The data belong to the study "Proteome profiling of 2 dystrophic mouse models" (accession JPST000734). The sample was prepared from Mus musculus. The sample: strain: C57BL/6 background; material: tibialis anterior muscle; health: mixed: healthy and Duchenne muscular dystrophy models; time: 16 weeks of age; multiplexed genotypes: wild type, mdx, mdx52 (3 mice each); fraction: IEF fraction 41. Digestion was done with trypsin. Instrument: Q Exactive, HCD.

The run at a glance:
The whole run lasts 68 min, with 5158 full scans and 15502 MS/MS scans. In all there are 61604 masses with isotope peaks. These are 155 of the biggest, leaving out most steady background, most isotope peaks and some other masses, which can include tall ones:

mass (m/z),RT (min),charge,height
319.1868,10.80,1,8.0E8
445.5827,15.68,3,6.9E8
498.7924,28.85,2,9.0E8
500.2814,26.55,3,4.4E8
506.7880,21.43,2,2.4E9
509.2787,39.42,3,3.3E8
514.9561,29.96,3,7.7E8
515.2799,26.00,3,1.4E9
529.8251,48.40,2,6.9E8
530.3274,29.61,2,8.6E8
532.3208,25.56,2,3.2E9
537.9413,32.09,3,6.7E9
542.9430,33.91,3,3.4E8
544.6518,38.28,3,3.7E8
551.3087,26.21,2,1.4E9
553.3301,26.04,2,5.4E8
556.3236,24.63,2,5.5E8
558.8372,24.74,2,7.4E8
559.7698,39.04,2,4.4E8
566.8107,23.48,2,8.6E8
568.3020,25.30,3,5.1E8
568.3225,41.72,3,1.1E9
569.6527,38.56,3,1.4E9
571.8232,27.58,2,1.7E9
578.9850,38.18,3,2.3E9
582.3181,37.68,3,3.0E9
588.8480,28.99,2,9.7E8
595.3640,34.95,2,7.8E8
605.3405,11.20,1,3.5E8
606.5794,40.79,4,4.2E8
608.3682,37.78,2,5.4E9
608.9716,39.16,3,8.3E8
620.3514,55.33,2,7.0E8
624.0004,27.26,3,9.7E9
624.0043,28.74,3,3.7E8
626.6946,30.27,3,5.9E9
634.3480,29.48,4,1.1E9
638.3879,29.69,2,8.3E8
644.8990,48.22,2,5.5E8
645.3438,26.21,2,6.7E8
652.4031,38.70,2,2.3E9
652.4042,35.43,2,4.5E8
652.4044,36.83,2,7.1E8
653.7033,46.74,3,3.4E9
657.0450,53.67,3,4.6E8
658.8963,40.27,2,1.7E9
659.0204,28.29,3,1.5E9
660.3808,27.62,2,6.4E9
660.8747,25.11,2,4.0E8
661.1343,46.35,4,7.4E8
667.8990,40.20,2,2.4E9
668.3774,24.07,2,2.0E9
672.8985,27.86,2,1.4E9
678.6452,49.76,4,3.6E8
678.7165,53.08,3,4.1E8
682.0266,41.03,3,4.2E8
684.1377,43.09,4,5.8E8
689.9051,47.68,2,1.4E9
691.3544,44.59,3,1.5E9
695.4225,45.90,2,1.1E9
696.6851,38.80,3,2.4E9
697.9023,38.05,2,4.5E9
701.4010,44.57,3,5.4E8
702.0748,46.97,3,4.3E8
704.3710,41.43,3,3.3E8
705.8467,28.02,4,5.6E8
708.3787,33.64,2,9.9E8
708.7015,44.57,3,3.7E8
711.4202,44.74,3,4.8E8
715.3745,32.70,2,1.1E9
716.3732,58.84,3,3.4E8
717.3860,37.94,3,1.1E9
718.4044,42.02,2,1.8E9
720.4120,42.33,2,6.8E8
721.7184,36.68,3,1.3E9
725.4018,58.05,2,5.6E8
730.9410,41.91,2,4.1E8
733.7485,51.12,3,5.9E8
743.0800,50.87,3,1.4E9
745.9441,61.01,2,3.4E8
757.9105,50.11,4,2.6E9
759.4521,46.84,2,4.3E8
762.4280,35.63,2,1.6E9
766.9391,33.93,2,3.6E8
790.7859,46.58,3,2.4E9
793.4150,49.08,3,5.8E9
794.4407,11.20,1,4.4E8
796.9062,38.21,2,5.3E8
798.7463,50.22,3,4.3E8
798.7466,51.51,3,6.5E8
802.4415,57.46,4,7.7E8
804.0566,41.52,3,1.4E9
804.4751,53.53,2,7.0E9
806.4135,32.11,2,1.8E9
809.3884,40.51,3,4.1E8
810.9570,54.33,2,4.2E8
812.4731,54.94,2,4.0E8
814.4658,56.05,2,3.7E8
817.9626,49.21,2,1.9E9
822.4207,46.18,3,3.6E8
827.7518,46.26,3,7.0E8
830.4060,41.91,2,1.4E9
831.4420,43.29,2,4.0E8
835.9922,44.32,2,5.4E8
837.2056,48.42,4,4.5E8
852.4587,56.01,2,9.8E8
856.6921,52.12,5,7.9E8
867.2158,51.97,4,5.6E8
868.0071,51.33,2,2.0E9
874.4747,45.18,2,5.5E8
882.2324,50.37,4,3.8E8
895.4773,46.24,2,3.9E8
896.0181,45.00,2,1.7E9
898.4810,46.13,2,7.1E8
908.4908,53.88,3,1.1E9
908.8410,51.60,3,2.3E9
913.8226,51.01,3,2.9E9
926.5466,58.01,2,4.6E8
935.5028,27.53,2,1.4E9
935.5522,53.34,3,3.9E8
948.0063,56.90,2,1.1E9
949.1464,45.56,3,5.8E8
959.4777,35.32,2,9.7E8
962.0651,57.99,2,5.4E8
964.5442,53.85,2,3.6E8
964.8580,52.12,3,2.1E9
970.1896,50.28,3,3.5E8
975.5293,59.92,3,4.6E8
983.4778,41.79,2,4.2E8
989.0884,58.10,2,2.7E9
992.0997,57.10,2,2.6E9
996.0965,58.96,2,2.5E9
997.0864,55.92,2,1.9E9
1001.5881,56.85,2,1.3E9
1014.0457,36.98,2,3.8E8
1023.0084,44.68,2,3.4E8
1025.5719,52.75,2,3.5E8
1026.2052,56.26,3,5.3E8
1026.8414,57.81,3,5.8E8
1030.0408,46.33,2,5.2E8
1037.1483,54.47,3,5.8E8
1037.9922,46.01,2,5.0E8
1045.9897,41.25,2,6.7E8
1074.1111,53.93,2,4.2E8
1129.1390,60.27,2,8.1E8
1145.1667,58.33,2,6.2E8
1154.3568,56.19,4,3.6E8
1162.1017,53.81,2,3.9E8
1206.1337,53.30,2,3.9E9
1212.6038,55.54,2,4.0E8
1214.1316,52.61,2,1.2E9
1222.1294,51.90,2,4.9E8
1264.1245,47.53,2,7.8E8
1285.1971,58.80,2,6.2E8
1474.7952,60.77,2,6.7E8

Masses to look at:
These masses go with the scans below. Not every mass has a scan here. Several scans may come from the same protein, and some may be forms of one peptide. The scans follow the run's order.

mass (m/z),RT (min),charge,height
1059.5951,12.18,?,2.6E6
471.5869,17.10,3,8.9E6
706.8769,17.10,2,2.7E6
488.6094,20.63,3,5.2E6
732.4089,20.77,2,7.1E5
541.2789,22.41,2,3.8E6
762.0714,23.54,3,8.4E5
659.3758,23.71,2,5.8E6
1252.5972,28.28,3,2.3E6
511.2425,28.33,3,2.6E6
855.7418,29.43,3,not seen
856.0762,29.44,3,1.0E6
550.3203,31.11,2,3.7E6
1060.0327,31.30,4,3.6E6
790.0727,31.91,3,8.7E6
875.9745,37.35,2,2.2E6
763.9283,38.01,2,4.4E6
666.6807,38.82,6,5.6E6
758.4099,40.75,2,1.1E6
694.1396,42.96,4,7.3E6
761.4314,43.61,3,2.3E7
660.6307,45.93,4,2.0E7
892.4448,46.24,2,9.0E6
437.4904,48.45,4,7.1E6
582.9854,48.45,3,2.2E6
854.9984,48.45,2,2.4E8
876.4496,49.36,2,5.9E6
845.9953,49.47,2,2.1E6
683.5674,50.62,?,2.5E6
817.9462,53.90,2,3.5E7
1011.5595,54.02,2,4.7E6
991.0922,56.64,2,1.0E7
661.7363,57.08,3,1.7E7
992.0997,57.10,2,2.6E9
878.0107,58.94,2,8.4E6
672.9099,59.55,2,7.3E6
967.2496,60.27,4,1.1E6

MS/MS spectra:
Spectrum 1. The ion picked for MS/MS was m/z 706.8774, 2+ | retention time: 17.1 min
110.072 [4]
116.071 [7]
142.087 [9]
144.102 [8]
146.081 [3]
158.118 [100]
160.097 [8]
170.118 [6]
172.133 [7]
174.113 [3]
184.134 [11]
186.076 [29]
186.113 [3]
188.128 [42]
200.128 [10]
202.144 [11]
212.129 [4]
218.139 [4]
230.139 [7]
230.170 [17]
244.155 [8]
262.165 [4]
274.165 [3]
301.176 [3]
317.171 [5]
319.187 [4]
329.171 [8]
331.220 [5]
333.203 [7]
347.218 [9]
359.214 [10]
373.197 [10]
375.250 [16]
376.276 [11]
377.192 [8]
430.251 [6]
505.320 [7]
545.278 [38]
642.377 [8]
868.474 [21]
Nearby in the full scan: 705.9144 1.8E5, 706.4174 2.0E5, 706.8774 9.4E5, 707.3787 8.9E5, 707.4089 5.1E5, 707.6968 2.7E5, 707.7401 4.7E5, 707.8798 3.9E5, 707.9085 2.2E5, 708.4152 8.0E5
ID: (+229.16)-EADPEHEK(+229.16)
How sure: very high, 99%
Peak identities: Imm-H 110.072, tag ion 230.170, a1 331.220, b1 359.214, y1 376.276, b2 430.251, y2 505.320, b3 545.278, y3 642.377, y5 868.474

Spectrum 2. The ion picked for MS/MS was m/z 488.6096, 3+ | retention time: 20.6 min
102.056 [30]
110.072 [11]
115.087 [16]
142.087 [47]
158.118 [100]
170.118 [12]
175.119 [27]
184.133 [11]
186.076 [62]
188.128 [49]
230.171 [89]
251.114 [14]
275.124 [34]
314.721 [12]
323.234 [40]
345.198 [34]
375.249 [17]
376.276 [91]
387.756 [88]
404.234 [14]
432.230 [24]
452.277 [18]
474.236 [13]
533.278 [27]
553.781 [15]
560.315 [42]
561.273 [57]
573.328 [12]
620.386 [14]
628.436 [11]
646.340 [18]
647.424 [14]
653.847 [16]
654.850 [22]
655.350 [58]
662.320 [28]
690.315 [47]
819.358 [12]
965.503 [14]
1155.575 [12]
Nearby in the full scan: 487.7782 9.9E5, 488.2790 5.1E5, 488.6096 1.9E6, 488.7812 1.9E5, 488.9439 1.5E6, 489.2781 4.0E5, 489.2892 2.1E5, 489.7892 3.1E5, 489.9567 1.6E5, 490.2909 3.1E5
ID: (+229.16)-DSEEERIK(+229.16)
How sure: very high, 98%
Peak identities: Imm-E 102.056, tag ion 230.171, y3-17^2+ 314.721, y3^2+ 323.234, b1 345.198, y1 376.276, y4^2+ 387.756, a2 404.234, b2 432.230, y5^2+ 452.277, a3 533.278, y7^2+ 560.315, b3 561.273, y3-17 628.436, a4 662.320, b4 690.315, b5 819.358

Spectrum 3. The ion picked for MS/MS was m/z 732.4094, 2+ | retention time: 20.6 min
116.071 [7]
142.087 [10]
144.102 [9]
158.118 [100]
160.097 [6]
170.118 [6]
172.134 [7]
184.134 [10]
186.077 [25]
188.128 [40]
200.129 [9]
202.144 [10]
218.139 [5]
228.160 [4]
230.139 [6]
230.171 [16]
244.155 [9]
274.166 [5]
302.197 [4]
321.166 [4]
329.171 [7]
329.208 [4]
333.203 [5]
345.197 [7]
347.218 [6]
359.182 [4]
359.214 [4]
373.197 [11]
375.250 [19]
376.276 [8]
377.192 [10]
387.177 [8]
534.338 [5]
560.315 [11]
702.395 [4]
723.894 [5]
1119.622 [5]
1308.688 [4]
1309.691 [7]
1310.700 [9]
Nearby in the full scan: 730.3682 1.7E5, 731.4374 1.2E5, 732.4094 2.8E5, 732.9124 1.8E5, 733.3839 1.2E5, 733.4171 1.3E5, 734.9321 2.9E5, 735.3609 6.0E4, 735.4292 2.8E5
The same neutral mass as scan 2, in a different charge state and at about the same time. Recurring here: scan 2's b1, y1 and y7^2+.
ID: (+229.16)-DSEEERIK(+229.16)
How sure: high, 90%
Peak identities: tag ion 230.171, b1 345.197, y1 376.276, y7^2+ 560.315, precursor-17^2+ 723.894, y7 1119.622

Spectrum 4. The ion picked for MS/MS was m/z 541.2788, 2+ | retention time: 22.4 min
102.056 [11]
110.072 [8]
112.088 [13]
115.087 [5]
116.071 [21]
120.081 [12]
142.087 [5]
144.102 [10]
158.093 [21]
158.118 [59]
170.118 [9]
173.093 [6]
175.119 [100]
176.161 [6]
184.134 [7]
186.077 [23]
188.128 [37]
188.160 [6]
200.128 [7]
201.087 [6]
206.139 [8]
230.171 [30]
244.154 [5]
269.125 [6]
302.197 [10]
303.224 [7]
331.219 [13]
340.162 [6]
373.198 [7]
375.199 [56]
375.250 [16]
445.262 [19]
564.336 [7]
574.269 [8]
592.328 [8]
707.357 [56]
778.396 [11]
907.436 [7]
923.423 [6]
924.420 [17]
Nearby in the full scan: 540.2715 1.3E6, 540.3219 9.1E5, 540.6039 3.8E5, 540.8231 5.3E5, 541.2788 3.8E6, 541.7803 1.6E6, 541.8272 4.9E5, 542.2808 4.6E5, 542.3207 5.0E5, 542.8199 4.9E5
ID: (+229.16)-TNFDAER
How sure: very high, 98%
Peak identities: Imm-E 102.056, Imm-R-17 112.088, Imm-F 120.081, y1-17 158.093, internal-AE-28 173.093, y1 175.119, internal-AE 201.087, tag ion 230.171, a1 303.224, b1 331.219, y3 375.199, b2 445.262, a3 564.336, b3 592.328, b4 707.357, b5 778.396, b6 907.436

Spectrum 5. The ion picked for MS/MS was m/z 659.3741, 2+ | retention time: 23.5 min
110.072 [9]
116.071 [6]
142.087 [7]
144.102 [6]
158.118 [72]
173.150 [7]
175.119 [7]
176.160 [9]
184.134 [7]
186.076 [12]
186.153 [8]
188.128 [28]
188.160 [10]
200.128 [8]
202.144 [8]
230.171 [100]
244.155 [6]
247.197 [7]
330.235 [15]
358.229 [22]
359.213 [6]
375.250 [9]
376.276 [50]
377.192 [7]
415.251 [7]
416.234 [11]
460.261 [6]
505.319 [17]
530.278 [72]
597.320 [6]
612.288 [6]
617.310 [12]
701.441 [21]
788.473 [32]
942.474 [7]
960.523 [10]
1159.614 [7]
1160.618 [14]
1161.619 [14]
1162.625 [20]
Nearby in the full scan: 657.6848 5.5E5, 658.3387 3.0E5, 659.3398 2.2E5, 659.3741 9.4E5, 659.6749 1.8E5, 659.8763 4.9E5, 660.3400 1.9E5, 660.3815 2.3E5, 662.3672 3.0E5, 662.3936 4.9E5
ID: (+229.16)-QGDSPVEK(+229.16)
How sure: very high, 99%
Peak identities: tag ion 230.171, a1 330.235, b1 358.229, y1 376.276, b2 415.251, y2 505.319, b3 530.278, b4 617.310, y4 701.441, y5 788.473, b7 942.474, y7 960.523

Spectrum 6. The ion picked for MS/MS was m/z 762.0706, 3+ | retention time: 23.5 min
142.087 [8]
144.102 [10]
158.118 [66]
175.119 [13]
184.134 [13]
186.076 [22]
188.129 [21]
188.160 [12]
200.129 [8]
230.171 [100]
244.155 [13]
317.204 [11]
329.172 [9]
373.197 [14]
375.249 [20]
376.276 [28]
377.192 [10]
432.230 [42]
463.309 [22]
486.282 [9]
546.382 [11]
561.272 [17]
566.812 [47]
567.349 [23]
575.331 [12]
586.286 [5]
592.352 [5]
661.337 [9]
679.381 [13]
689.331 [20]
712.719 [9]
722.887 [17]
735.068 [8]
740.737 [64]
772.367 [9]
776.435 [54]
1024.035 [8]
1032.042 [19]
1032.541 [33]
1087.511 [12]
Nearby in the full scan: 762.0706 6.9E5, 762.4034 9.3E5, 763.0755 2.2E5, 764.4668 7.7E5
ID: (+229.16)-SN(+0.98)EQM(+15.99)VSEK(+229.16)PSESK(+229.16)
How sure: very high, 99%
Peak identities: tag ion 230.171, b1 317.204, y1 376.276, b2 432.230, y2 463.309, b3 561.272, y6^2+ 567.349, y3 592.352, a4 661.337, y4 679.381, b4 689.331, precursor-64^3+ 740.737, b5-64 772.367, y5 776.435, b8-64 1087.511

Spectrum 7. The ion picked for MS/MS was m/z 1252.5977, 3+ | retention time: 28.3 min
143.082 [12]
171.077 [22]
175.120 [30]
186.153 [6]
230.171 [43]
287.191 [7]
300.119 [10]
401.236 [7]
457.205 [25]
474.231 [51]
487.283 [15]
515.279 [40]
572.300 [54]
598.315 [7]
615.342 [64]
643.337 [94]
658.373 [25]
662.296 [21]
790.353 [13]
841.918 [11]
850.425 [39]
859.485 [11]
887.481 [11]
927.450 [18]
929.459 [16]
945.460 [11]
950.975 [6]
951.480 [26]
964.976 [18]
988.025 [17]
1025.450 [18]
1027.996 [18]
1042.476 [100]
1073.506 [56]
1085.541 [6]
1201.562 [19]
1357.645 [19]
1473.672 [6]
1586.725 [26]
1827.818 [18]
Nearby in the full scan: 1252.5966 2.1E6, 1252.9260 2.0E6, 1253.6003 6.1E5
ID: (+229.16)-GNNGAP(+15.99)GNDGAK(+229.16)GDTGAP(+15.99)GAP(+15.99)GSQGAP(+15.99)GLQGMP(+15.99)GER
How sure: moderate, 70%
Peak identities: internal-P(+15.99)G-28 143.082, internal-P(+15.99)G 171.077, y1 175.120, tag ion 230.171, b1 287.191, internal-P(+15.99)GE 300.119, b2 401.236, y4-17 457.205, y4 474.231, a3 487.283, b3 515.279, b4 572.300, a5 615.342, b5 643.337, y6 662.296, y7 790.353, b14-17^2+ 841.918, b14^2+ 850.425, b8 927.450, b16^2+ 929.459, b17^2+ 964.976, b9-17 1025.450, b9 1042.476, y10 1073.506, b20^2+ 1085.541, y12 1201.562, y27^2+ 1357.645, y15 1473.672, y16 1586.725, y19 1827.818

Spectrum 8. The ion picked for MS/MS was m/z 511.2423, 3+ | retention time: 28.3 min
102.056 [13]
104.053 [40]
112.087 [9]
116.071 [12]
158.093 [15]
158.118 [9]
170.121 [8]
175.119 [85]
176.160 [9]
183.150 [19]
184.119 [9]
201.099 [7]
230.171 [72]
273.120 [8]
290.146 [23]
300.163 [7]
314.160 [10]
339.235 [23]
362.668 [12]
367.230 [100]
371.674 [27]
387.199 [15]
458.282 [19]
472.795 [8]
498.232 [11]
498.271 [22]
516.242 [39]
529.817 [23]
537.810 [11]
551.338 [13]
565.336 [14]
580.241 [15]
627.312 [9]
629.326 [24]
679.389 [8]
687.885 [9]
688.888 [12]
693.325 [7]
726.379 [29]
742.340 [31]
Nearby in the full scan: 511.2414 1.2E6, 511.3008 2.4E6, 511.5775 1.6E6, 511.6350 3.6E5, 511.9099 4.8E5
ID: (+229.16)-HMEDPLEM(+15.99)ER
How sure: very high, 99%
Peak identities: Imm-E 102.056, Imm-M 104.053, Imm-R-17 112.087, y1-17 158.093, y1 175.119, b1^2+ 184.119, tag ion 230.171, b3^2+ 314.160, a1 339.235, b4-18^2+ 362.668, b1 367.230, b4^2+ 371.674, y3-64 387.199, b2 498.271, y4-64 516.242, y4 580.241, b3 627.312, y5-64 629.326, y5 693.325, y6-64 726.379, b4 742.340

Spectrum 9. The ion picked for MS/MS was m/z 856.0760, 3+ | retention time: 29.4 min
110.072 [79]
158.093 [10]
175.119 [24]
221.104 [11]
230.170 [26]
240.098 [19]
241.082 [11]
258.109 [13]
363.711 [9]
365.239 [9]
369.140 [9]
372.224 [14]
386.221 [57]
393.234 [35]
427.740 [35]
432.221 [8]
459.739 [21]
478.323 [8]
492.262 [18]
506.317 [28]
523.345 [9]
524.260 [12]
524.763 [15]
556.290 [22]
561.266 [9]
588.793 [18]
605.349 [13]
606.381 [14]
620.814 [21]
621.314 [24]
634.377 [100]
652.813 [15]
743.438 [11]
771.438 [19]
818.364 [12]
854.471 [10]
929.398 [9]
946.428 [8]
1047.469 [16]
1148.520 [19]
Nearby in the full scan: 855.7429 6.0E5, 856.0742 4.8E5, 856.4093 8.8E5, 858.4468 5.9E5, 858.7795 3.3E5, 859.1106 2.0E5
ID: (+229.16)-YIQHM(+15.99)EQELTTQEQEQER via the M+1 peak
How sure: very high, 99%
Peak identities: Imm-H 110.072, y1-17 158.093, y1 175.119, tag ion 230.170, internal-EQ-18 240.098, internal-EQ 258.109, a1 365.239, b4^2+ 386.221, b1 393.234, y3 432.221, b5^2+ 459.739, a2 478.323, b2 506.317, b6^2+ 524.260, b6^2+ M+1 524.763, y4 561.266, a3 606.381, b3 634.377, b8^2+ 652.813, a4 743.438, b4 771.438, y6 818.364, b5-64 854.471, y7-17 929.398, y7 946.428, y8 1047.469, y9 1148.520

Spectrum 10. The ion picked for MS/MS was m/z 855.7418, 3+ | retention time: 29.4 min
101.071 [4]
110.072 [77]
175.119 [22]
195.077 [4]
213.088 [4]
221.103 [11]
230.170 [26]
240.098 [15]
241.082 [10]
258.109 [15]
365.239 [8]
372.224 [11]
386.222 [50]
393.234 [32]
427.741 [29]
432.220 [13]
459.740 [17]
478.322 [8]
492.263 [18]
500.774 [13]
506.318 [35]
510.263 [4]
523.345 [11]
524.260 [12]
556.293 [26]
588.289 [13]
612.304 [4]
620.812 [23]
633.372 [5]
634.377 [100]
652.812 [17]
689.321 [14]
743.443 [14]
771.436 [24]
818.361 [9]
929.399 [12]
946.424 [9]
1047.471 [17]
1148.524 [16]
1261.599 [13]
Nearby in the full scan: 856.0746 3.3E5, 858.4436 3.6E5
ID: (+229.16)-YIQHM(+15.99)EQELTTQEQEQER
How sure: very high, 99%
Peak identities: Imm-Q 101.071, Imm-H 110.072, y1 175.119, tag ion 230.170, internal-EQ-18 240.098, internal-EQ 258.109, a1 365.239, b4^2+ 386.222, b1 393.234, y3 432.220, b5^2+ 459.740, a2 478.322, b2 506.318, b6^2+ 524.260, b7^2+ 588.289, b3 634.377, b8^2+ 652.812, y5 689.321, a4 743.443, b4 771.436, y6 818.361, y7-17 929.399, y7 946.424, y8 1047.471, y9 1148.524, y10 1261.599

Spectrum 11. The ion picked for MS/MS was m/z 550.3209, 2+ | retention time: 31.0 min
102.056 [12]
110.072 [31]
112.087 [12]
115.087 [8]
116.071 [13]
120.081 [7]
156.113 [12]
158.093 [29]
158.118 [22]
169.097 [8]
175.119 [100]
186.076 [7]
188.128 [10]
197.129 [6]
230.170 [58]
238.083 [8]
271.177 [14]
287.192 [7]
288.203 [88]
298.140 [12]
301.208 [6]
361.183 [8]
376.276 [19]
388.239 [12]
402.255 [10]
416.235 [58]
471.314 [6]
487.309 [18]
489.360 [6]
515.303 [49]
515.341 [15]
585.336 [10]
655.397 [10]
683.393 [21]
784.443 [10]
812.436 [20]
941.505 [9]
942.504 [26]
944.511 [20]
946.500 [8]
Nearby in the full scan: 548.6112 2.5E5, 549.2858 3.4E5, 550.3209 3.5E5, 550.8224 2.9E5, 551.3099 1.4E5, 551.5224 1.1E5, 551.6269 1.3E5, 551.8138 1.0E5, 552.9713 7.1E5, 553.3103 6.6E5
ID: (+229.16)-GEVPAELR
How sure: very high, 99%
Peak identities: Imm-E 102.056, Imm-R-17 112.087, y1-17 158.093, internal-PA 169.097, y1 175.119, internal-VP 197.129, tag ion 230.170, y2-17 271.177, b1 287.192, y2 288.203, internal-PAE 298.140, a2 388.239, b2 416.235, a3 487.309, b3 515.303, y5 585.336, a5 655.397, b5 683.393, a6 784.443, b6 812.436

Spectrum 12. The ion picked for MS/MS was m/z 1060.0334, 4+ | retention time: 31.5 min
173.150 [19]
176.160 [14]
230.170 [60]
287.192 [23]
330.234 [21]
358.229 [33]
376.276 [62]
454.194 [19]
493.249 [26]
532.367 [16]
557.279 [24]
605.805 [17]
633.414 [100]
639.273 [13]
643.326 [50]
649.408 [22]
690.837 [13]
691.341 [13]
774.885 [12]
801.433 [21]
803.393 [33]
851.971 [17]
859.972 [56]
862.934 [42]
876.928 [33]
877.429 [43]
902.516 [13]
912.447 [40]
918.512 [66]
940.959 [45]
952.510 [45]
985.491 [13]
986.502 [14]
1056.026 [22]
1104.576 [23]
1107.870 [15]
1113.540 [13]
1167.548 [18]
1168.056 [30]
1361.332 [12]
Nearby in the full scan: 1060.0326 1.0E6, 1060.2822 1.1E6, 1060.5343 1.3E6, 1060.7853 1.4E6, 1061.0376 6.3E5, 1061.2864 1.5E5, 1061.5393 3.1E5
ID: (+229.16)-GAP(+15.99)GDRGEAGPP(+15.99)GPAGFAGP(+15.99)P(+15.99)GADGQP(+15.99)GAK(+229.16)GEP(+15.99)GDTGVK(+229.16)
How sure: very low, 35%
Peak identities: tag ion 230.170, b1 287.192, a2 330.234, b2 358.229, y1 376.276, b8^2+ 493.249, y3 532.367, b10^2+ 557.279, b11^2+ 605.805, y4 633.414, b5 643.326, b13^2+ 690.837, b13^2+ M+1 691.341, b15^2+ 774.885, b16^2+ 803.393, y13^2+ 851.971, b17^2+ 876.928, b17^2+ M+1 877.429, b18^2+ 912.447, y7 918.512, b19^2+ 940.959, b8 985.491, b8 M+1 986.502, y9 1104.576, b10 1113.540

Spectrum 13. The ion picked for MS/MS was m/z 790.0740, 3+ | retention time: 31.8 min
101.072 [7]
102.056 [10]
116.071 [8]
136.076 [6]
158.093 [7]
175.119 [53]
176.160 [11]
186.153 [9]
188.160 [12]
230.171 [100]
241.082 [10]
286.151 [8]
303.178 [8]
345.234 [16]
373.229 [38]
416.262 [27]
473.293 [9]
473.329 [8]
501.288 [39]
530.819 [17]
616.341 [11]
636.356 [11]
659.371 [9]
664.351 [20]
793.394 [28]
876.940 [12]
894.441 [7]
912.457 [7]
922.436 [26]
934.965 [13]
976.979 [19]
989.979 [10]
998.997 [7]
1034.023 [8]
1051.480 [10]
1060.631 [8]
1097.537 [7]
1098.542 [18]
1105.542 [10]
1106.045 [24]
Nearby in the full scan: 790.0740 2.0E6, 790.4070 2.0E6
ID: (+229.16)-E(+14.02)QYEEEQESK(+229.16)AELQR
How sure: high, 90%
Peak identities: Imm-Q 101.072, Imm-E 102.056, Imm-Y 136.076, y1-17 158.093, y1 175.119, tag ion 230.171, y2-17 286.151, y2 303.178, a1 345.234, b1 373.229, y3 416.262, a2 473.293, b2 501.288, y7^2+ 530.819, y5 616.341, a3 636.356, y9^2+ 659.371, b3 664.351, b4 793.394, b10^2+ 876.940, a5 894.441, b11^2+ 912.457, b5 922.436, b12^2+ 976.979, y14-17^2+ 989.979, b6 1051.480, y7 1060.631

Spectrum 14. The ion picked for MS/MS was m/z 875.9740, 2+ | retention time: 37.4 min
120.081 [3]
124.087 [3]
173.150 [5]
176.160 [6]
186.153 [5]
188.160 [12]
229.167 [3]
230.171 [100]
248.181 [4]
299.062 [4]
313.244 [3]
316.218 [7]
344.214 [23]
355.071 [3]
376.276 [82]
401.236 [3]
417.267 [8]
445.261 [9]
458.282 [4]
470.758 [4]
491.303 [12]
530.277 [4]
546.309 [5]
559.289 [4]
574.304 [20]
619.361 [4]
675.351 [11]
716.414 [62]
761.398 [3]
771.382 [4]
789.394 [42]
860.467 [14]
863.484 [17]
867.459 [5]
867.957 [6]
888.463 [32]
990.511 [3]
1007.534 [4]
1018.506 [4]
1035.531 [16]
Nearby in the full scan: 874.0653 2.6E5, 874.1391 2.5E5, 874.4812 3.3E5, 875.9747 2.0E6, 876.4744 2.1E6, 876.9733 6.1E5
ID: (+229.16)-NTETNVFPQDK(+229.16)
How sure: very high, 99%
Peak identities: Imm-F 120.081, tag ion 230.171, a1 316.218, b1 344.214, y1 376.276, a2 417.267, b2 445.261, y2 491.303, a3 546.309, b3 574.304, y3 619.361, b4 675.351, y4 716.414, a5 761.398, b5-18 771.382, b5 789.394, a6 860.467, y5 863.484, precursor-17^2+ 867.459, precursor-17^2+ M+1 867.957, b6 888.463, a7 1007.534, b7-17 1018.506, b7 1035.531

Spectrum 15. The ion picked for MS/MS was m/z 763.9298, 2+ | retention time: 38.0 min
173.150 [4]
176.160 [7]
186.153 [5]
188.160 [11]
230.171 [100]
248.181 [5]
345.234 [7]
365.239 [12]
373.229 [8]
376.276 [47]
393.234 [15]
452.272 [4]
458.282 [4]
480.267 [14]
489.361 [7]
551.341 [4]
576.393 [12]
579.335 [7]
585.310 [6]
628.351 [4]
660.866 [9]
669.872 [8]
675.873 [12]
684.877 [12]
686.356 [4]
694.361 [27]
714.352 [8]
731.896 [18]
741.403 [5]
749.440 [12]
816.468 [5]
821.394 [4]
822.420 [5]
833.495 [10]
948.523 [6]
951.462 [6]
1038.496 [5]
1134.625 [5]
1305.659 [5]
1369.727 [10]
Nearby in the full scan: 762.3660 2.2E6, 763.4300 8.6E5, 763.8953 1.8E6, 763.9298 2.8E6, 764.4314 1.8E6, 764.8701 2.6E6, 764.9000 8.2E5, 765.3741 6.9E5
ID: (+229.16)-YSVDQESLK(+229.16)
How sure: very high, 99%
Peak identities: tag ion 230.171, a1 365.239, y1 376.276, b1 393.234, a2 452.272, b2 480.267, y2 489.361, a3 551.341, y3 576.393, b3 579.335, b4 694.361, y5-17 816.468, b5 822.420, y5 833.495, y6 948.523, b6 951.462, b7 1038.496, y8 1134.625

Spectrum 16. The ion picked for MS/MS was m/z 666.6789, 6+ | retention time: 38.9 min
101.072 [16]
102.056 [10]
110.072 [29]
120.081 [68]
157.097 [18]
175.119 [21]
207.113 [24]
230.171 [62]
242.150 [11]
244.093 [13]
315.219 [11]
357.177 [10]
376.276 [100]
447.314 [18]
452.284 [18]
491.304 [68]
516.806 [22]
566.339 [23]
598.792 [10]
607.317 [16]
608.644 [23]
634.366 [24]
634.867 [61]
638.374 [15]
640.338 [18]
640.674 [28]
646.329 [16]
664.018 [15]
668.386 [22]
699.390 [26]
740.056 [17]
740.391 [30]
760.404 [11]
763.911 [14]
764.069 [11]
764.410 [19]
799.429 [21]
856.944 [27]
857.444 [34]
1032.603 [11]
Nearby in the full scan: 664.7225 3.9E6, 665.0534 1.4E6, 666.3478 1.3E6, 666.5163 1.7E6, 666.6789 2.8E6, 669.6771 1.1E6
ID: (+229.16)-TEEGLQGHDHK(+229.16)EVALDAPSPDRTPEVSFDK(+229.16) via the M+3 peak
How sure: moderate, 65%
Other candidates: (+229.16)-TEEGLQ(+0.98)GHDHK(+229.16)EVALDAPSPDRTPEVSFDK(+229.16) via the M+2 peak (very low, 10%)
The extra dalton could be deamidation or an isotope peak.
Peak identities (top candidate): Imm-Q 101.072, Imm-E 102.056, Imm-H 110.072, Imm-F 120.081, tag ion 230.171, internal-LQ 242.150, y1 376.276, y2 491.304, b9^2+ 598.792, b12^3+ 607.317, y3 638.374, b13^3+ 640.338, b13^3+ M+1 640.674, b4 646.329, b14^3+ 664.018, b16^3+ 740.056, b16^3+ M+1 740.391, y11^2+ 760.404, b20^3+ 857.444

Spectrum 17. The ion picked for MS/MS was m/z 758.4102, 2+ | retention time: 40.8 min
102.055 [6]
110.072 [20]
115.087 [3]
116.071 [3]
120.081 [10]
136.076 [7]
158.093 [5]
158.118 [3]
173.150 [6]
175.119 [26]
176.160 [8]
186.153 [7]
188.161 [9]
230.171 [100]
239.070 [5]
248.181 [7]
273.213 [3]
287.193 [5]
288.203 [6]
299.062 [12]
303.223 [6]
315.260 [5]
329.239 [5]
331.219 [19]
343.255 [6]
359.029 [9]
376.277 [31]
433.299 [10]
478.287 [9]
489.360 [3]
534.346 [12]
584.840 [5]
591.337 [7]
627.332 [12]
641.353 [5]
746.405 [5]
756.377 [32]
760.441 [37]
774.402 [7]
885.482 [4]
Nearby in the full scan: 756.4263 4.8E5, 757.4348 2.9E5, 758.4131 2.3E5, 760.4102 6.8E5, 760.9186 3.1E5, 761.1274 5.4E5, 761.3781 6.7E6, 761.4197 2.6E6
ID: (+229.16)-TFYDPETGK(+229.16)
How sure: very high, 99%
Peak identities: Imm-E 102.055, Imm-F 120.081, Imm-Y 136.076, tag ion 230.171, a1 303.223, b1 331.219, y1 376.277, y2 433.299, b2 478.287, y3 534.346, b3 641.353, b4 756.377, y5 760.441

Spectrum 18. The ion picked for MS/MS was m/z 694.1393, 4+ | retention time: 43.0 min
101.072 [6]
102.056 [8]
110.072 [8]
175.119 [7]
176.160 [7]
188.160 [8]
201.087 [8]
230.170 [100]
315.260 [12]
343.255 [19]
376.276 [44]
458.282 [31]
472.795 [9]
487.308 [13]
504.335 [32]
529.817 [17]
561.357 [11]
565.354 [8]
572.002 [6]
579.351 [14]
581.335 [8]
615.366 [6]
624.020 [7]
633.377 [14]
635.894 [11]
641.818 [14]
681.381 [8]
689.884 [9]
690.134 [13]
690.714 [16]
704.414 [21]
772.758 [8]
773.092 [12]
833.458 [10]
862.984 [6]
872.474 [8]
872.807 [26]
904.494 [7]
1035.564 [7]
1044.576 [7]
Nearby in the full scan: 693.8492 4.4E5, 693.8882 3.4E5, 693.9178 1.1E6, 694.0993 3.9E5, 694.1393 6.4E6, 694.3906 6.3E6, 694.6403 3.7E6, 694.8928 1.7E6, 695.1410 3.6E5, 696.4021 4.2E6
ID: (+229.16)-LDK(+229.16)ENVLDRAEQAEAEQK(+229.16)
How sure: very high, 99%
Peak identities: Imm-Q 101.072, Imm-E 102.056, internal-AE 201.087, tag ion 230.170, a1 315.260, b1 343.255, y1 376.276, b2 458.282, b4^2+ 472.795, y2-17 487.308, y2 504.335, b5^2+ 529.817, b6^2+ 579.351, b11^3+ 581.335, y3-18 615.366, b12^3+ 624.020, y3 633.377, b7^2+ 635.894, precursor-17^4+ 689.884, precursor-17^4+ M+1 690.134, b14^3+ 690.714, y4 704.414, y16^3+ 772.758, y16^3+ M+1 773.092, y5 833.458, b11-17^2+ 862.984, y6 904.494, b14^2+ 1035.564

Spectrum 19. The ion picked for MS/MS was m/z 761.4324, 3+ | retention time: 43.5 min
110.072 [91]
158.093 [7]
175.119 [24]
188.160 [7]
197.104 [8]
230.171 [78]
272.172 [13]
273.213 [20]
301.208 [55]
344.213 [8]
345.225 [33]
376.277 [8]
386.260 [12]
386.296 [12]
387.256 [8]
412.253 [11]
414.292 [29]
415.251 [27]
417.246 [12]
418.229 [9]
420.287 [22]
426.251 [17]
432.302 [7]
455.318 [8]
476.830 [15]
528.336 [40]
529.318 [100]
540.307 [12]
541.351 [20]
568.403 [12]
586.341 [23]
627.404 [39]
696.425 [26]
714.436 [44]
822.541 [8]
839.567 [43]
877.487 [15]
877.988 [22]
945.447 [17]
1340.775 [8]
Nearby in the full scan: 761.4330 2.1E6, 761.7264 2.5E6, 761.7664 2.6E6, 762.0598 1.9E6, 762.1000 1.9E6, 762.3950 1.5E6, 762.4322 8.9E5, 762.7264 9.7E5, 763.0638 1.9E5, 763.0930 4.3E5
ID: (+229.16)-AIN(+0.98)GPTSASGDEIPK(+229.16)LPR
How sure: very high, 99%
Peak identities: y1-17 158.093, y1 175.119, tag ion 230.171, y2 272.172, a1 273.213, b1 301.208, a2 386.296, b2 414.292, y5^2+ 420.287, internal-PK(+229.16) 455.318, y6^2+ 476.830, b3 529.318, y7^2+ 541.351, internal-IPK(+229.16) 568.403, b4 586.341, y5-17 822.541, y5 839.567, y15^2+ 877.487, y15^2+ M+1 877.988, y10 1340.775

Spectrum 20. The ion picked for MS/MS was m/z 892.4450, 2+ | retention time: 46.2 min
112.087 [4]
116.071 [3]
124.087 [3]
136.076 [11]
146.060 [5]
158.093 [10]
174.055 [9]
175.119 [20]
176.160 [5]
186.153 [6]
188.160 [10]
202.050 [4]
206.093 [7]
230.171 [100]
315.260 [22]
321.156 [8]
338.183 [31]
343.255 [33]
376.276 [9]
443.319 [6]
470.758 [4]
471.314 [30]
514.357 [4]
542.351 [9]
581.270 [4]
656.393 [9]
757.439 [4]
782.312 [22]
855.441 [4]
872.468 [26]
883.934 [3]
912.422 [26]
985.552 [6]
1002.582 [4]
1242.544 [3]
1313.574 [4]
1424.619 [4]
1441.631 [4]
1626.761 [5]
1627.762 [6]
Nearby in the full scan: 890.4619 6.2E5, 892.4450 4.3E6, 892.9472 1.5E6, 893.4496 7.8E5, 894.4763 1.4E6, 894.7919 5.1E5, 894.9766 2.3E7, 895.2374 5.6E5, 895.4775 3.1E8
ID: (+229.16)-LQANTDLW(+31.99)NEYR
How sure: high, 90%
Peak identities: Imm-R-17 112.087, Imm-Y 136.076, y1-17 158.093, y1 175.119, tag ion 230.171, a1 315.260, y2-17 321.156, y2 338.183, b1 343.255, a2 443.319, b2 471.314, a3 514.357, b3 542.351, y4 581.270, b4 656.393, b5 757.439, y5-17 782.312, b6-17 855.441, b6 872.468, precursor-17^2+ 883.934, y6 912.422, b7 985.552, y9 1242.544, y10 1313.574, y11-17 1424.619, y11 1441.631

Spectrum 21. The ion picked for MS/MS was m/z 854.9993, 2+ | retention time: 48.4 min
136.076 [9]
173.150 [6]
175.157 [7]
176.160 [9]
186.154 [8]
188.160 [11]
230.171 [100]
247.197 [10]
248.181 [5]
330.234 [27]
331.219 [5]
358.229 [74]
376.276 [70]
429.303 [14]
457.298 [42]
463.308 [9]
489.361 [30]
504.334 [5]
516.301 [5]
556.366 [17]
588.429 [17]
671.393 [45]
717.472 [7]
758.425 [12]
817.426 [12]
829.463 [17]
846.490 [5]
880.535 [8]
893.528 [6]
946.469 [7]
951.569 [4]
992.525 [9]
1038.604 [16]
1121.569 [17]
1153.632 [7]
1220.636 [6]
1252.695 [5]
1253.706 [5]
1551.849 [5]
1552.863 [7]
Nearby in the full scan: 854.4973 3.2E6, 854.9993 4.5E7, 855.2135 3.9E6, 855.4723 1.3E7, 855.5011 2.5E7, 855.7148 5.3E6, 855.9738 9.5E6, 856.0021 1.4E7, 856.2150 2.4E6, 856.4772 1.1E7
ID: (+229.16)-QVVDSAYEVIK(+229.16)
How sure: very high, 99%
Peak identities: Imm-Y 136.076, tag ion 230.171, a1 330.234, b1 358.229, y1 376.276, a2 429.303, b2 457.298, y2 489.361, b3 556.366, y3 588.429, b4 671.393, y4 717.472, b5 758.425, b6 829.463, precursor-17^2+ 846.490, y5 880.535, y6 951.569, b7 992.525, y7 1038.604, b8 1121.569, y8 1153.632, b9 1220.636, y9 1252.695, y9 M+1 1253.706

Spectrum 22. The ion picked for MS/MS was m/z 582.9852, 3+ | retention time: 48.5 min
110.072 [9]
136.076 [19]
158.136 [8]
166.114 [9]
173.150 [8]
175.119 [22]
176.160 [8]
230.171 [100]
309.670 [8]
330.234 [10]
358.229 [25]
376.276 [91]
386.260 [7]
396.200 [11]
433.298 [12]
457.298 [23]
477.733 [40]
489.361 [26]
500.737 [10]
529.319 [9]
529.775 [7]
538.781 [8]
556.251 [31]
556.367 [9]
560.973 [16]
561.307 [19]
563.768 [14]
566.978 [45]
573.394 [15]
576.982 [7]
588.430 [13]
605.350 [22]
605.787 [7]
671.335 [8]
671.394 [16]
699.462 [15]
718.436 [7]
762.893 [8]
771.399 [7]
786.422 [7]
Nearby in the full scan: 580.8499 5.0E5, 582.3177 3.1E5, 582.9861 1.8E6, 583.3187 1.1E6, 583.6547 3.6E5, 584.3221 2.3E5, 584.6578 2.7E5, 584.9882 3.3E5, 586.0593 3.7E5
Against scan 21, this peptide measures about 37.95 Da heavier. The peaks in common include that scan's b1, b2, b3, b4, y1, y2 and y3.
ID: (+229.16)-QVVDSAYEVIK(+229.16) + a calcium ion in place of two protons (+37.947 Da) (site open)
How sure: high, 90%
Peak identities: Imm-Y 136.076, tag ion 230.171, a1 330.234, b1 358.229, y1 376.276, b2 457.298, y2 489.361, y7-18^2+ 529.775, y7^2+ 538.781, b3 556.367, precursor-18^3+ 576.982, y3 588.430, b4 671.394

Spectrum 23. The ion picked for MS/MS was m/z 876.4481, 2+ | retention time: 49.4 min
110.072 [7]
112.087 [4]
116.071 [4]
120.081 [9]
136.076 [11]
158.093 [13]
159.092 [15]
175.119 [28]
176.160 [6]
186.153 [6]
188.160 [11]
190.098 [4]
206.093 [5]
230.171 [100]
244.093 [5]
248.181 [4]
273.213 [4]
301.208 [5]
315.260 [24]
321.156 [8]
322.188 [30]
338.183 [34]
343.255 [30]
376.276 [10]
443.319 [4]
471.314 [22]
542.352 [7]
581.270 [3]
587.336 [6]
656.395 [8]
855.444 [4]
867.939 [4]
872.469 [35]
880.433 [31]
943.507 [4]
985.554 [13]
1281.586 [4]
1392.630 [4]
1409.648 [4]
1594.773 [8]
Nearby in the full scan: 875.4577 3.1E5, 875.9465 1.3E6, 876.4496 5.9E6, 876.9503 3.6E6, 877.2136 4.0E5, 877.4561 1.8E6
Relative to scan 20, this peptide measures about 31.99 Da lighter. Shared peaks include that scan's b2, b3, b4, b6, b7, y1, y2 and y4. Shifted by that mass: scan 20's y6 to 880.433, y10 to 1281.586, y11 to 1409.648.
ID: (+229.16)-LQANTDLWNEYR
How sure: very high, 99%
Peak identities: Imm-R-17 112.087, Imm-Y 136.076, y1-17 158.093, Imm-W 159.092, y1 175.119, tag ion 230.171, internal-NE 244.093, a1 315.260, y2-17 321.156, y2 338.183, b1 343.255, a2 443.319, b2 471.314, b3 542.352, y4 581.270, b4 656.395, b6-17 855.444, precursor-17^2+ 867.939, b6 872.469, y6 880.433, b7 985.554, y10 1281.586, y11-17 1392.630, y11 1409.648

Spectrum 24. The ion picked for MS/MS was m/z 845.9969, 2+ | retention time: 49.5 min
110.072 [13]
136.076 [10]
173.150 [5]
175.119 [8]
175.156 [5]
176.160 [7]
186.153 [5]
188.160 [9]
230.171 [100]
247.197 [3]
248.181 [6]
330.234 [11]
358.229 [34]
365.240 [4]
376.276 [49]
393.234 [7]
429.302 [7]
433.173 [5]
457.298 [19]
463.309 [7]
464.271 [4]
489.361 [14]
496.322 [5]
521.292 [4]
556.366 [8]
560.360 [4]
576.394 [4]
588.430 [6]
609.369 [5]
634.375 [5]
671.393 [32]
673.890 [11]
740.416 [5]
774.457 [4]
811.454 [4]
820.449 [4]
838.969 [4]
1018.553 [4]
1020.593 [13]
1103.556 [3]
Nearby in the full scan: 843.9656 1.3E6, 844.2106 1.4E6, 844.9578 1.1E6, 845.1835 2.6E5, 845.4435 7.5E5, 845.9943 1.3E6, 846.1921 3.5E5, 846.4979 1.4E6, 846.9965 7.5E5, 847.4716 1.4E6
Compared with scan 21, the neutral mass is about 18.00 Da lighter. The peaks in common include scan 21's b1, b2, b3, b4, y1, y2 and y3. Shifted by that mass: that scan's b5 to 740.416, b6 to 811.454, b8 to 1103.556, y7 to 1020.593.
ID: (+229.16)-QVVDS(-18.01)AYEVIK(+229.16)
How sure: moderate, 65%
Other candidates: (+229.16)-QVVDSAYE(-18.01)VIK(+229.16) (very low, 25%)
Too few site-determining ions to place the modification firmly.
Peak identities (top candidate): Imm-Y 136.076, tag ion 230.171, a1 330.234, b1 358.229, y1 376.276, a2 429.302, internal-S(-18.01)AYE 433.173, b2 457.298, y2 489.361, b3 556.366, y3 588.430, b4 671.393, b5 740.416, b6 811.454, y7 1020.593, b8 1103.556

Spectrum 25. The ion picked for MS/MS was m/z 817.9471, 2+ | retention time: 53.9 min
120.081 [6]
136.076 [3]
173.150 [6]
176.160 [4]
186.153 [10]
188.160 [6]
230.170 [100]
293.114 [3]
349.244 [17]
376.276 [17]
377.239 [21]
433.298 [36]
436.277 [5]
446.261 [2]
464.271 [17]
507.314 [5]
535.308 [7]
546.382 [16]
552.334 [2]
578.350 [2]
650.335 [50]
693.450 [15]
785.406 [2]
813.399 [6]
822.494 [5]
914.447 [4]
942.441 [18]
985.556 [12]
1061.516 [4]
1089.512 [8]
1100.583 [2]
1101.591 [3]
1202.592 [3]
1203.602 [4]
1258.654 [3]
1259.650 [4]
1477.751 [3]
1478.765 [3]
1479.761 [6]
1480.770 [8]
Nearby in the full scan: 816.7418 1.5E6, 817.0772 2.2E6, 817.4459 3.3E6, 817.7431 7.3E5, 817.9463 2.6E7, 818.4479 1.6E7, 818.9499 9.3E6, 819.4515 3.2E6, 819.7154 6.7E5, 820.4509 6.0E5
ID: (+229.16)-FSADYEFLGK(+229.16)
How sure: very high, 99%
Peak identities: Imm-F 120.081, Imm-Y 136.076, tag ion 230.170, internal-YE 293.114, a1 349.244, y1 376.276, b1 377.239, y2 433.298, a2 436.277, b2-18 446.261, b2 464.271, a3 507.314, b3 535.308, y3 546.382, b4 650.335, y4 693.450, a5 785.406, b5 813.399, y5 822.494, a6 914.447, b6 942.441, y6 985.556, a7 1061.516, b7 1089.512, y7 1100.583, y7 M+1 1101.591, b8 1202.592, b8 M+1 1203.602, y9 1258.654

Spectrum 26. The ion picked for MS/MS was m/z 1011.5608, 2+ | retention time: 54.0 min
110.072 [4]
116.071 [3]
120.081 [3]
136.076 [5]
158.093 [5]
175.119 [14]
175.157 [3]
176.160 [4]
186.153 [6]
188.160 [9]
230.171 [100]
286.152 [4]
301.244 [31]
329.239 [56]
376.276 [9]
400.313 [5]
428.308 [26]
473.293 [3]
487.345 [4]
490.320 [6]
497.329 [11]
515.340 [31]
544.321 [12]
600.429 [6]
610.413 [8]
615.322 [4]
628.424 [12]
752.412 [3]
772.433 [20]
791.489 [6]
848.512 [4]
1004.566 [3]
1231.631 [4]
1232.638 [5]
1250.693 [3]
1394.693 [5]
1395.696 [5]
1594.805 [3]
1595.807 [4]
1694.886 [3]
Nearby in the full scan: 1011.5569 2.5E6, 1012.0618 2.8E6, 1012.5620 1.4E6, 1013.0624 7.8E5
ID: (+229.16)-VVSIYGSSIDVELQQR
How sure: very high, 99%
Peak identities: Imm-Y 136.076, y1-17 158.093, y1 175.119, tag ion 230.171, y2-17 286.152, a1 301.244, b1 329.239, a2 400.313, b2 428.308, a3 487.345, b3-18 497.329, b3 515.340, y4 544.321, a4 600.429, b4-18 610.413, b4 628.424, y6 772.433, b5 791.489, b6 848.512, b8-18 1004.566, y11 1231.631, y11 M+1 1232.638, b10 1250.693, y12 1394.693, y12 M+1 1395.696, y14 1594.805, y14 M+1 1595.807

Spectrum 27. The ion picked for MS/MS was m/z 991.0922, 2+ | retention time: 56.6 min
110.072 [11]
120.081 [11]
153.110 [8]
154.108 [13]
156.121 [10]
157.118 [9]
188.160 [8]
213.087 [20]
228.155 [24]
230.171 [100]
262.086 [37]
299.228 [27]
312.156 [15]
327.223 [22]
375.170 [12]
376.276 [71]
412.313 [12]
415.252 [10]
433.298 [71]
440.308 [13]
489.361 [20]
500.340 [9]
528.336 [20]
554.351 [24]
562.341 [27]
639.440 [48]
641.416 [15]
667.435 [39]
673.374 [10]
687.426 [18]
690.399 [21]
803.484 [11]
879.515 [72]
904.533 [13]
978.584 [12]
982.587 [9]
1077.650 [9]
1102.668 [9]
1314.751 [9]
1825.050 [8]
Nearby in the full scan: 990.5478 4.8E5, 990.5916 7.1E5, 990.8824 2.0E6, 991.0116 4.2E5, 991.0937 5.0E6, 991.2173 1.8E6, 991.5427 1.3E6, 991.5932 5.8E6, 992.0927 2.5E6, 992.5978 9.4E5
ID: ARVLGGLPDVVTIQEGK(+229.16)
How sure: very high, 99%
Peak identities: internal-PD 213.087, tag ion 230.171, internal-PDV 312.156, y1 376.276, y2 433.298, b6 554.351, y3 562.341, b7 667.435, y4-17 673.374, y4 690.399, y5 803.484, b9 879.515, y6 904.533, b10 978.584, precursor-17^2+ 982.587, b11 1077.650, y8 1102.668, y10 1314.751

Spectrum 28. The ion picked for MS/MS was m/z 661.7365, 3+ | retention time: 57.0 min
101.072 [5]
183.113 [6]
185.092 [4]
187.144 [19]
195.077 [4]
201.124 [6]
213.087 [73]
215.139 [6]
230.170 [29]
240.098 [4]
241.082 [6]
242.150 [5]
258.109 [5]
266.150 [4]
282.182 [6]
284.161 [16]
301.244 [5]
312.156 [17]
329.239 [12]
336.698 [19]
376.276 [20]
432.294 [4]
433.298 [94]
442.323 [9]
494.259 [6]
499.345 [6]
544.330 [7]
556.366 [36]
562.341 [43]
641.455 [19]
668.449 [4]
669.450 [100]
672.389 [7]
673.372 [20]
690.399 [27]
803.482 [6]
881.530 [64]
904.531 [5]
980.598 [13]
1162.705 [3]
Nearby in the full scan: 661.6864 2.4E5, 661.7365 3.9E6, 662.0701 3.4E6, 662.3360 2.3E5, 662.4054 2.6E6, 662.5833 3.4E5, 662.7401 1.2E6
Compared with scan 27, the neutral mass is about 2.02 Da heavier. Recurring here: scan 27's y1, y2, y3, y4, y5 and y6. Shifted by that mass: that scan's b6 to 556.366 (b4 here), b7 to 669.450 (b5 here), b9 to 881.530 (b7 here), b10 to 980.598 (b8 here).
ID: (+229.16)-VLGGLPDVVTIQEGK(+229.16)
How sure: very high, 99%
Peak identities: Imm-Q 101.072, internal-VT-18 183.113, internal-PD-28 185.092, internal-TI-28 187.144, internal-VT 201.124, internal-PD 213.087, internal-TI 215.139, tag ion 230.170, internal-QE-18 240.098, internal-IQ 242.150, internal-QE 258.109, a1 301.244, internal-PDV 312.156, b1 329.239, y4-18^2+ 336.698, y1 376.276, y2 433.298, b2 442.323, b3 499.345, y3-18 544.330, b4 556.366, y3 562.341, a5 641.455, b5 669.450, y4-18 672.389, y4-17 673.372, y4 690.399, y5 803.482, b7 881.530, y6 904.531, b8 980.598, b10-18 1162.705

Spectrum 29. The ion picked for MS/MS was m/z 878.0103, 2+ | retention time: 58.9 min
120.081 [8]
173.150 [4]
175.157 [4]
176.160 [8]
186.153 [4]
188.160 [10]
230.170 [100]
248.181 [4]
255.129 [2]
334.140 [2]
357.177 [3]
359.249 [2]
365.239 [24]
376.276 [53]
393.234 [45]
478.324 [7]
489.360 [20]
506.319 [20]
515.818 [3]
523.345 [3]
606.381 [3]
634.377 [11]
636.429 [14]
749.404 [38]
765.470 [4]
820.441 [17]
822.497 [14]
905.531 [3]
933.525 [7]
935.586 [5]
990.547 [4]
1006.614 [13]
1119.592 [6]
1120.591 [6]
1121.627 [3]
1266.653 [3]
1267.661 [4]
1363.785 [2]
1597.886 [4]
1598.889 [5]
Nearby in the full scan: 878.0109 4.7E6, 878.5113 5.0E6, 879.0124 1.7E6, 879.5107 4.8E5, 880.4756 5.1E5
ID: (+229.16)-YLQDALGEFIK(+229.16)
How sure: very high, 99%
Peak identities: Imm-F 120.081, tag ion 230.170, internal-GEF 334.140, internal-LQD 357.177, y1-17 359.249, a1 365.239, y1 376.276, b1 393.234, a2 478.324, y2 489.360, b2 506.319, a3 606.381, b3 634.377, y3 636.429, b4 749.404, y4 765.470, b5 820.441, y5 822.497, a6 905.531, b6 933.525, y6 935.586, b7 990.547, y7 1006.614, b8 1119.592, b8 M+1 1120.591, b9 1266.653, b9 M+1 1267.661

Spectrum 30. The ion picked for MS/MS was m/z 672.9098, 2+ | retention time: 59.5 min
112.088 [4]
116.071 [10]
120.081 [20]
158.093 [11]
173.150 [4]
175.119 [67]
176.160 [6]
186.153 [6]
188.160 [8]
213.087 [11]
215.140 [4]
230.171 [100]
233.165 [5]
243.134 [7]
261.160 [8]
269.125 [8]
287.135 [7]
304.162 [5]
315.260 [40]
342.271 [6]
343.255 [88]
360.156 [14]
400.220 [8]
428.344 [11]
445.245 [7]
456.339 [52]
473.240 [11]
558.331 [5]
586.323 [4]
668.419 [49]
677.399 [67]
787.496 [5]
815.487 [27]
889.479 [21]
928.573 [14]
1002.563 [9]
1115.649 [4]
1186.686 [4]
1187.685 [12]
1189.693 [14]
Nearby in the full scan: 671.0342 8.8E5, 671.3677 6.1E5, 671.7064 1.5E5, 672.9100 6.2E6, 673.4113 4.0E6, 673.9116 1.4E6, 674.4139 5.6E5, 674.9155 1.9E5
ID: (+229.16)-LLPDFLLER
How sure: very high, 99%
Peak identities: Imm-R-17 112.088, Imm-F 120.081, y1-17 158.093, y1 175.119, internal-PD 213.087, internal-LE-28 215.140, tag ion 230.171, internal-FL-28 233.165, internal-LE 243.134, internal-FL 261.160, y2-17 287.135, y2 304.162, a1 315.260, b1 343.255, internal-PDF 360.156, y3-17 400.220, a2 428.344, y7^2+ 445.245, b2 456.339, internal-LPDF 473.240, internal-PDFLL 586.323, b4 668.419, y5 677.399, a5 787.496, b5 815.487, y7 889.479, b6 928.573, y8 1002.563

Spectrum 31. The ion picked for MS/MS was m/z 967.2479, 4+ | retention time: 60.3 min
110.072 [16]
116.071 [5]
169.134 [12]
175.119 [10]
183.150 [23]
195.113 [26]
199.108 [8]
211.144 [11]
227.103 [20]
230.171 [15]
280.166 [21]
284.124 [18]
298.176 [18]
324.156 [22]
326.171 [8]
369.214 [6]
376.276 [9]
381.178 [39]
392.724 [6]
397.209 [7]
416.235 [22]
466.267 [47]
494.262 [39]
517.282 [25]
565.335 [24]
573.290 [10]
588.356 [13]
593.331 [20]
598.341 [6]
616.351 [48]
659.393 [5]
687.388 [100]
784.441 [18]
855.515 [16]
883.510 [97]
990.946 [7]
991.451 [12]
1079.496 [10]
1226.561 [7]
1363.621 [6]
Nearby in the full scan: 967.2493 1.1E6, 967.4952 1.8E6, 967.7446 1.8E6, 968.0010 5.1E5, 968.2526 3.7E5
ID: (+229.16)-ADTVAPVPPEGLVPISIPEVYEHFFTEEGFGHR
How sure: high, 90%
Peak identities: Imm-H 110.072, y1 175.119, internal-PI-28 183.150, internal-PP 195.113, internal-PE-28 199.108, internal-PI 211.144, internal-PE 227.103, tag ion 230.171, internal-PIS-18 280.166, internal-PEG 284.124, internal-PIS 298.176, internal-PPE 324.156, internal-PEV 326.171, internal-TVAP 369.214, internal-PPEG 381.178, internal-PEGL 397.209, b2 416.235, internal-PPEGL 494.262, b3 517.282, y5 573.290, a4 588.356, internal-PPEGLV 593.331, b4-18 598.341, b4 616.351, a5 659.393, b5 687.388, b6 784.441, a7 855.515, b7 883.510, y16^2+ 990.946, y16^2+ M+1 991.451, y9 1079.496, y10 1226.561, y11 1363.621

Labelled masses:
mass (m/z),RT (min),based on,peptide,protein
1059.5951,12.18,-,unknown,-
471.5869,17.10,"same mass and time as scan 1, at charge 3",(+229.16)-EADPEHEK(+229.16),Cast
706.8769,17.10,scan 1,(+229.16)-EADPEHEK(+229.16),Cast
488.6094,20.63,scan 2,(+229.16)-DSEEERIK(+229.16),Myom1
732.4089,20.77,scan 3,(+229.16)-DSEEERIK(+229.16),Myom1
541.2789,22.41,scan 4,(+229.16)-TNFDAER,Anxa2
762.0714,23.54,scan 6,(+229.16)-SN(+0.98)EQM(+15.99)VSEK(+229.16)PSESK(+229.16),Cast
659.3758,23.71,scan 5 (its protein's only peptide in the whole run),(+229.16)-QGDSPVEK(+229.16),Birc2 (rests on one peptide)
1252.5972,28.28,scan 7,(+229.16)-GNNGAP(+15.99)GNDGAK(+229.16)GDTGAP(+15.99)GAP(+15.99)GSQGAP(+15.99)GLQGMP(+15.99)GER (uncertain),"Col1a1, if the peptide is right"
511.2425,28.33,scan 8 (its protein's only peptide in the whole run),(+229.16)-HMEDPLEM(+15.99)ER,Cygb (rests on one peptide)
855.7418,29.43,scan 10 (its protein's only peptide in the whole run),(+229.16)-YIQHM(+15.99)EQELTTQEQEQER,Rnf25 (rests on one peptide)
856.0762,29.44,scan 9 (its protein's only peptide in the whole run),(+229.16)-YIQHM(+15.99)EQELTTQEQEQER via the M+1 peak,Rnf25 (rests on one peptide)
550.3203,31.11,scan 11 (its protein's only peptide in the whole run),(+229.16)-GEVPAELR,Nsfl1c (rests on one peptide)
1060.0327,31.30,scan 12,(+229.16)-GAP(+15.99)GDRGEAGPP(+15.99)GPAGFAGP(+15.99)P(+15.99)GADGQP(+15.99)GAK(+229.16)GEP(+15.99)GDTGVK(+229.16) (only a guess),"Col1a1, if the peptide is right"
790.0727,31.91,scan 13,(+229.16)-E(+14.02)QYEEEQESK(+229.16)AELQR,Myh2
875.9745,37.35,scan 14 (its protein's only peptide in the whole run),(+229.16)-NTETNVFPQDK(+229.16),Lifr (rests on one peptide)
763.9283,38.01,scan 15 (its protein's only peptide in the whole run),(+229.16)-YSVDQESLK(+229.16),Nln (rests on one peptide)
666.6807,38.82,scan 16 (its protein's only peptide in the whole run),(+229.16)-TEEGLQGHDHK(+229.16)EVALDAPSPDRTPEVSFDK(+229.16) via the M+3 peak (uncertain),"Ndufaf1, if the peptide is right (rests on one peptide)"
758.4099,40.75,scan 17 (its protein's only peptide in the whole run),(+229.16)-TFYDPETGK(+229.16),CEFIP (rests on one peptide)
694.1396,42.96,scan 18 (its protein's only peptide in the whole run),(+229.16)-LDK(+229.16)ENVLDRAEQAEAEQK(+229.16),Tpm3 (rests on one peptide)
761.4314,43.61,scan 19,(+229.16)-AIN(+0.98)GPTSASGDEIPK(+229.16)LPR,Fxr1
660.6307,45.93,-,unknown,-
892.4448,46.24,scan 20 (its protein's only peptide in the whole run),(+229.16)-LQANTDLW(+31.99)NEYR,Epm2aip1 (rests on one peptide)
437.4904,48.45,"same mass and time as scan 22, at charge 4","(+229.16)-QVVDSAYEVIK(+229.16) and a calcium ion in place of two protons (+37.947 Da), position not fixed by the fragments",Ldha
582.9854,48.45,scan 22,"(+229.16)-QVVDSAYEVIK(+229.16), carrying a calcium ion in place of two protons (+37.947 Da) at an undetermined site",Ldha
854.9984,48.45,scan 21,(+229.16)-QVVDSAYEVIK(+229.16),Ldha
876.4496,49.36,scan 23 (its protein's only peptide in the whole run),(+229.16)-LQANTDLWNEYR,Epm2aip1 (rests on one peptide)
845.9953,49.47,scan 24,(+229.16)-QVVDS(-18.01)AYEVIK(+229.16) (site uncertain),Ldha
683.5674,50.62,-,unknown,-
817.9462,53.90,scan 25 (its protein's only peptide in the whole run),(+229.16)-FSADYEFLGK(+229.16),Mettl21c (rests on one peptide)
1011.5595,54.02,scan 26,(+229.16)-VVSIYGSSIDVELQQR,Ap1g1
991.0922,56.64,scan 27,ARVLGGLPDVVTIQEGK(+229.16),Myom1
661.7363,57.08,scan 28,(+229.16)-VLGGLPDVVTIQEGK(+229.16),Myom1
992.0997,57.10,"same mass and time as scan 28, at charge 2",(+229.16)-VLGGLPDVVTIQEGK(+229.16),Myom1
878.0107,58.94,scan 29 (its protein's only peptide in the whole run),(+229.16)-YLQDALGEFIK(+229.16),Dab2ip (rests on one peptide)
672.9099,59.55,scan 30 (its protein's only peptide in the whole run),(+229.16)-LLPDFLLER,Ifrd2 (rests on one peptide)
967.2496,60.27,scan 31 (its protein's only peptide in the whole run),(+229.16)-ADTVAPVPPEGLVPISIPEVYEHFFTEEGFGHR,Perm1 (rests on one peptide)

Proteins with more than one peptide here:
- Scans 1 and 6: 2 peptides of Calpastatin (Cast, P51125). These scans cover residues 165-178 and 523-530 of its 788 residues.
- Scans 2, 3, 27 and 28: 3 peptides of Myomesin-1 (Myom1, Q62234). These scans cover residues 164-171 and 1554-1570 of its 1667 residues.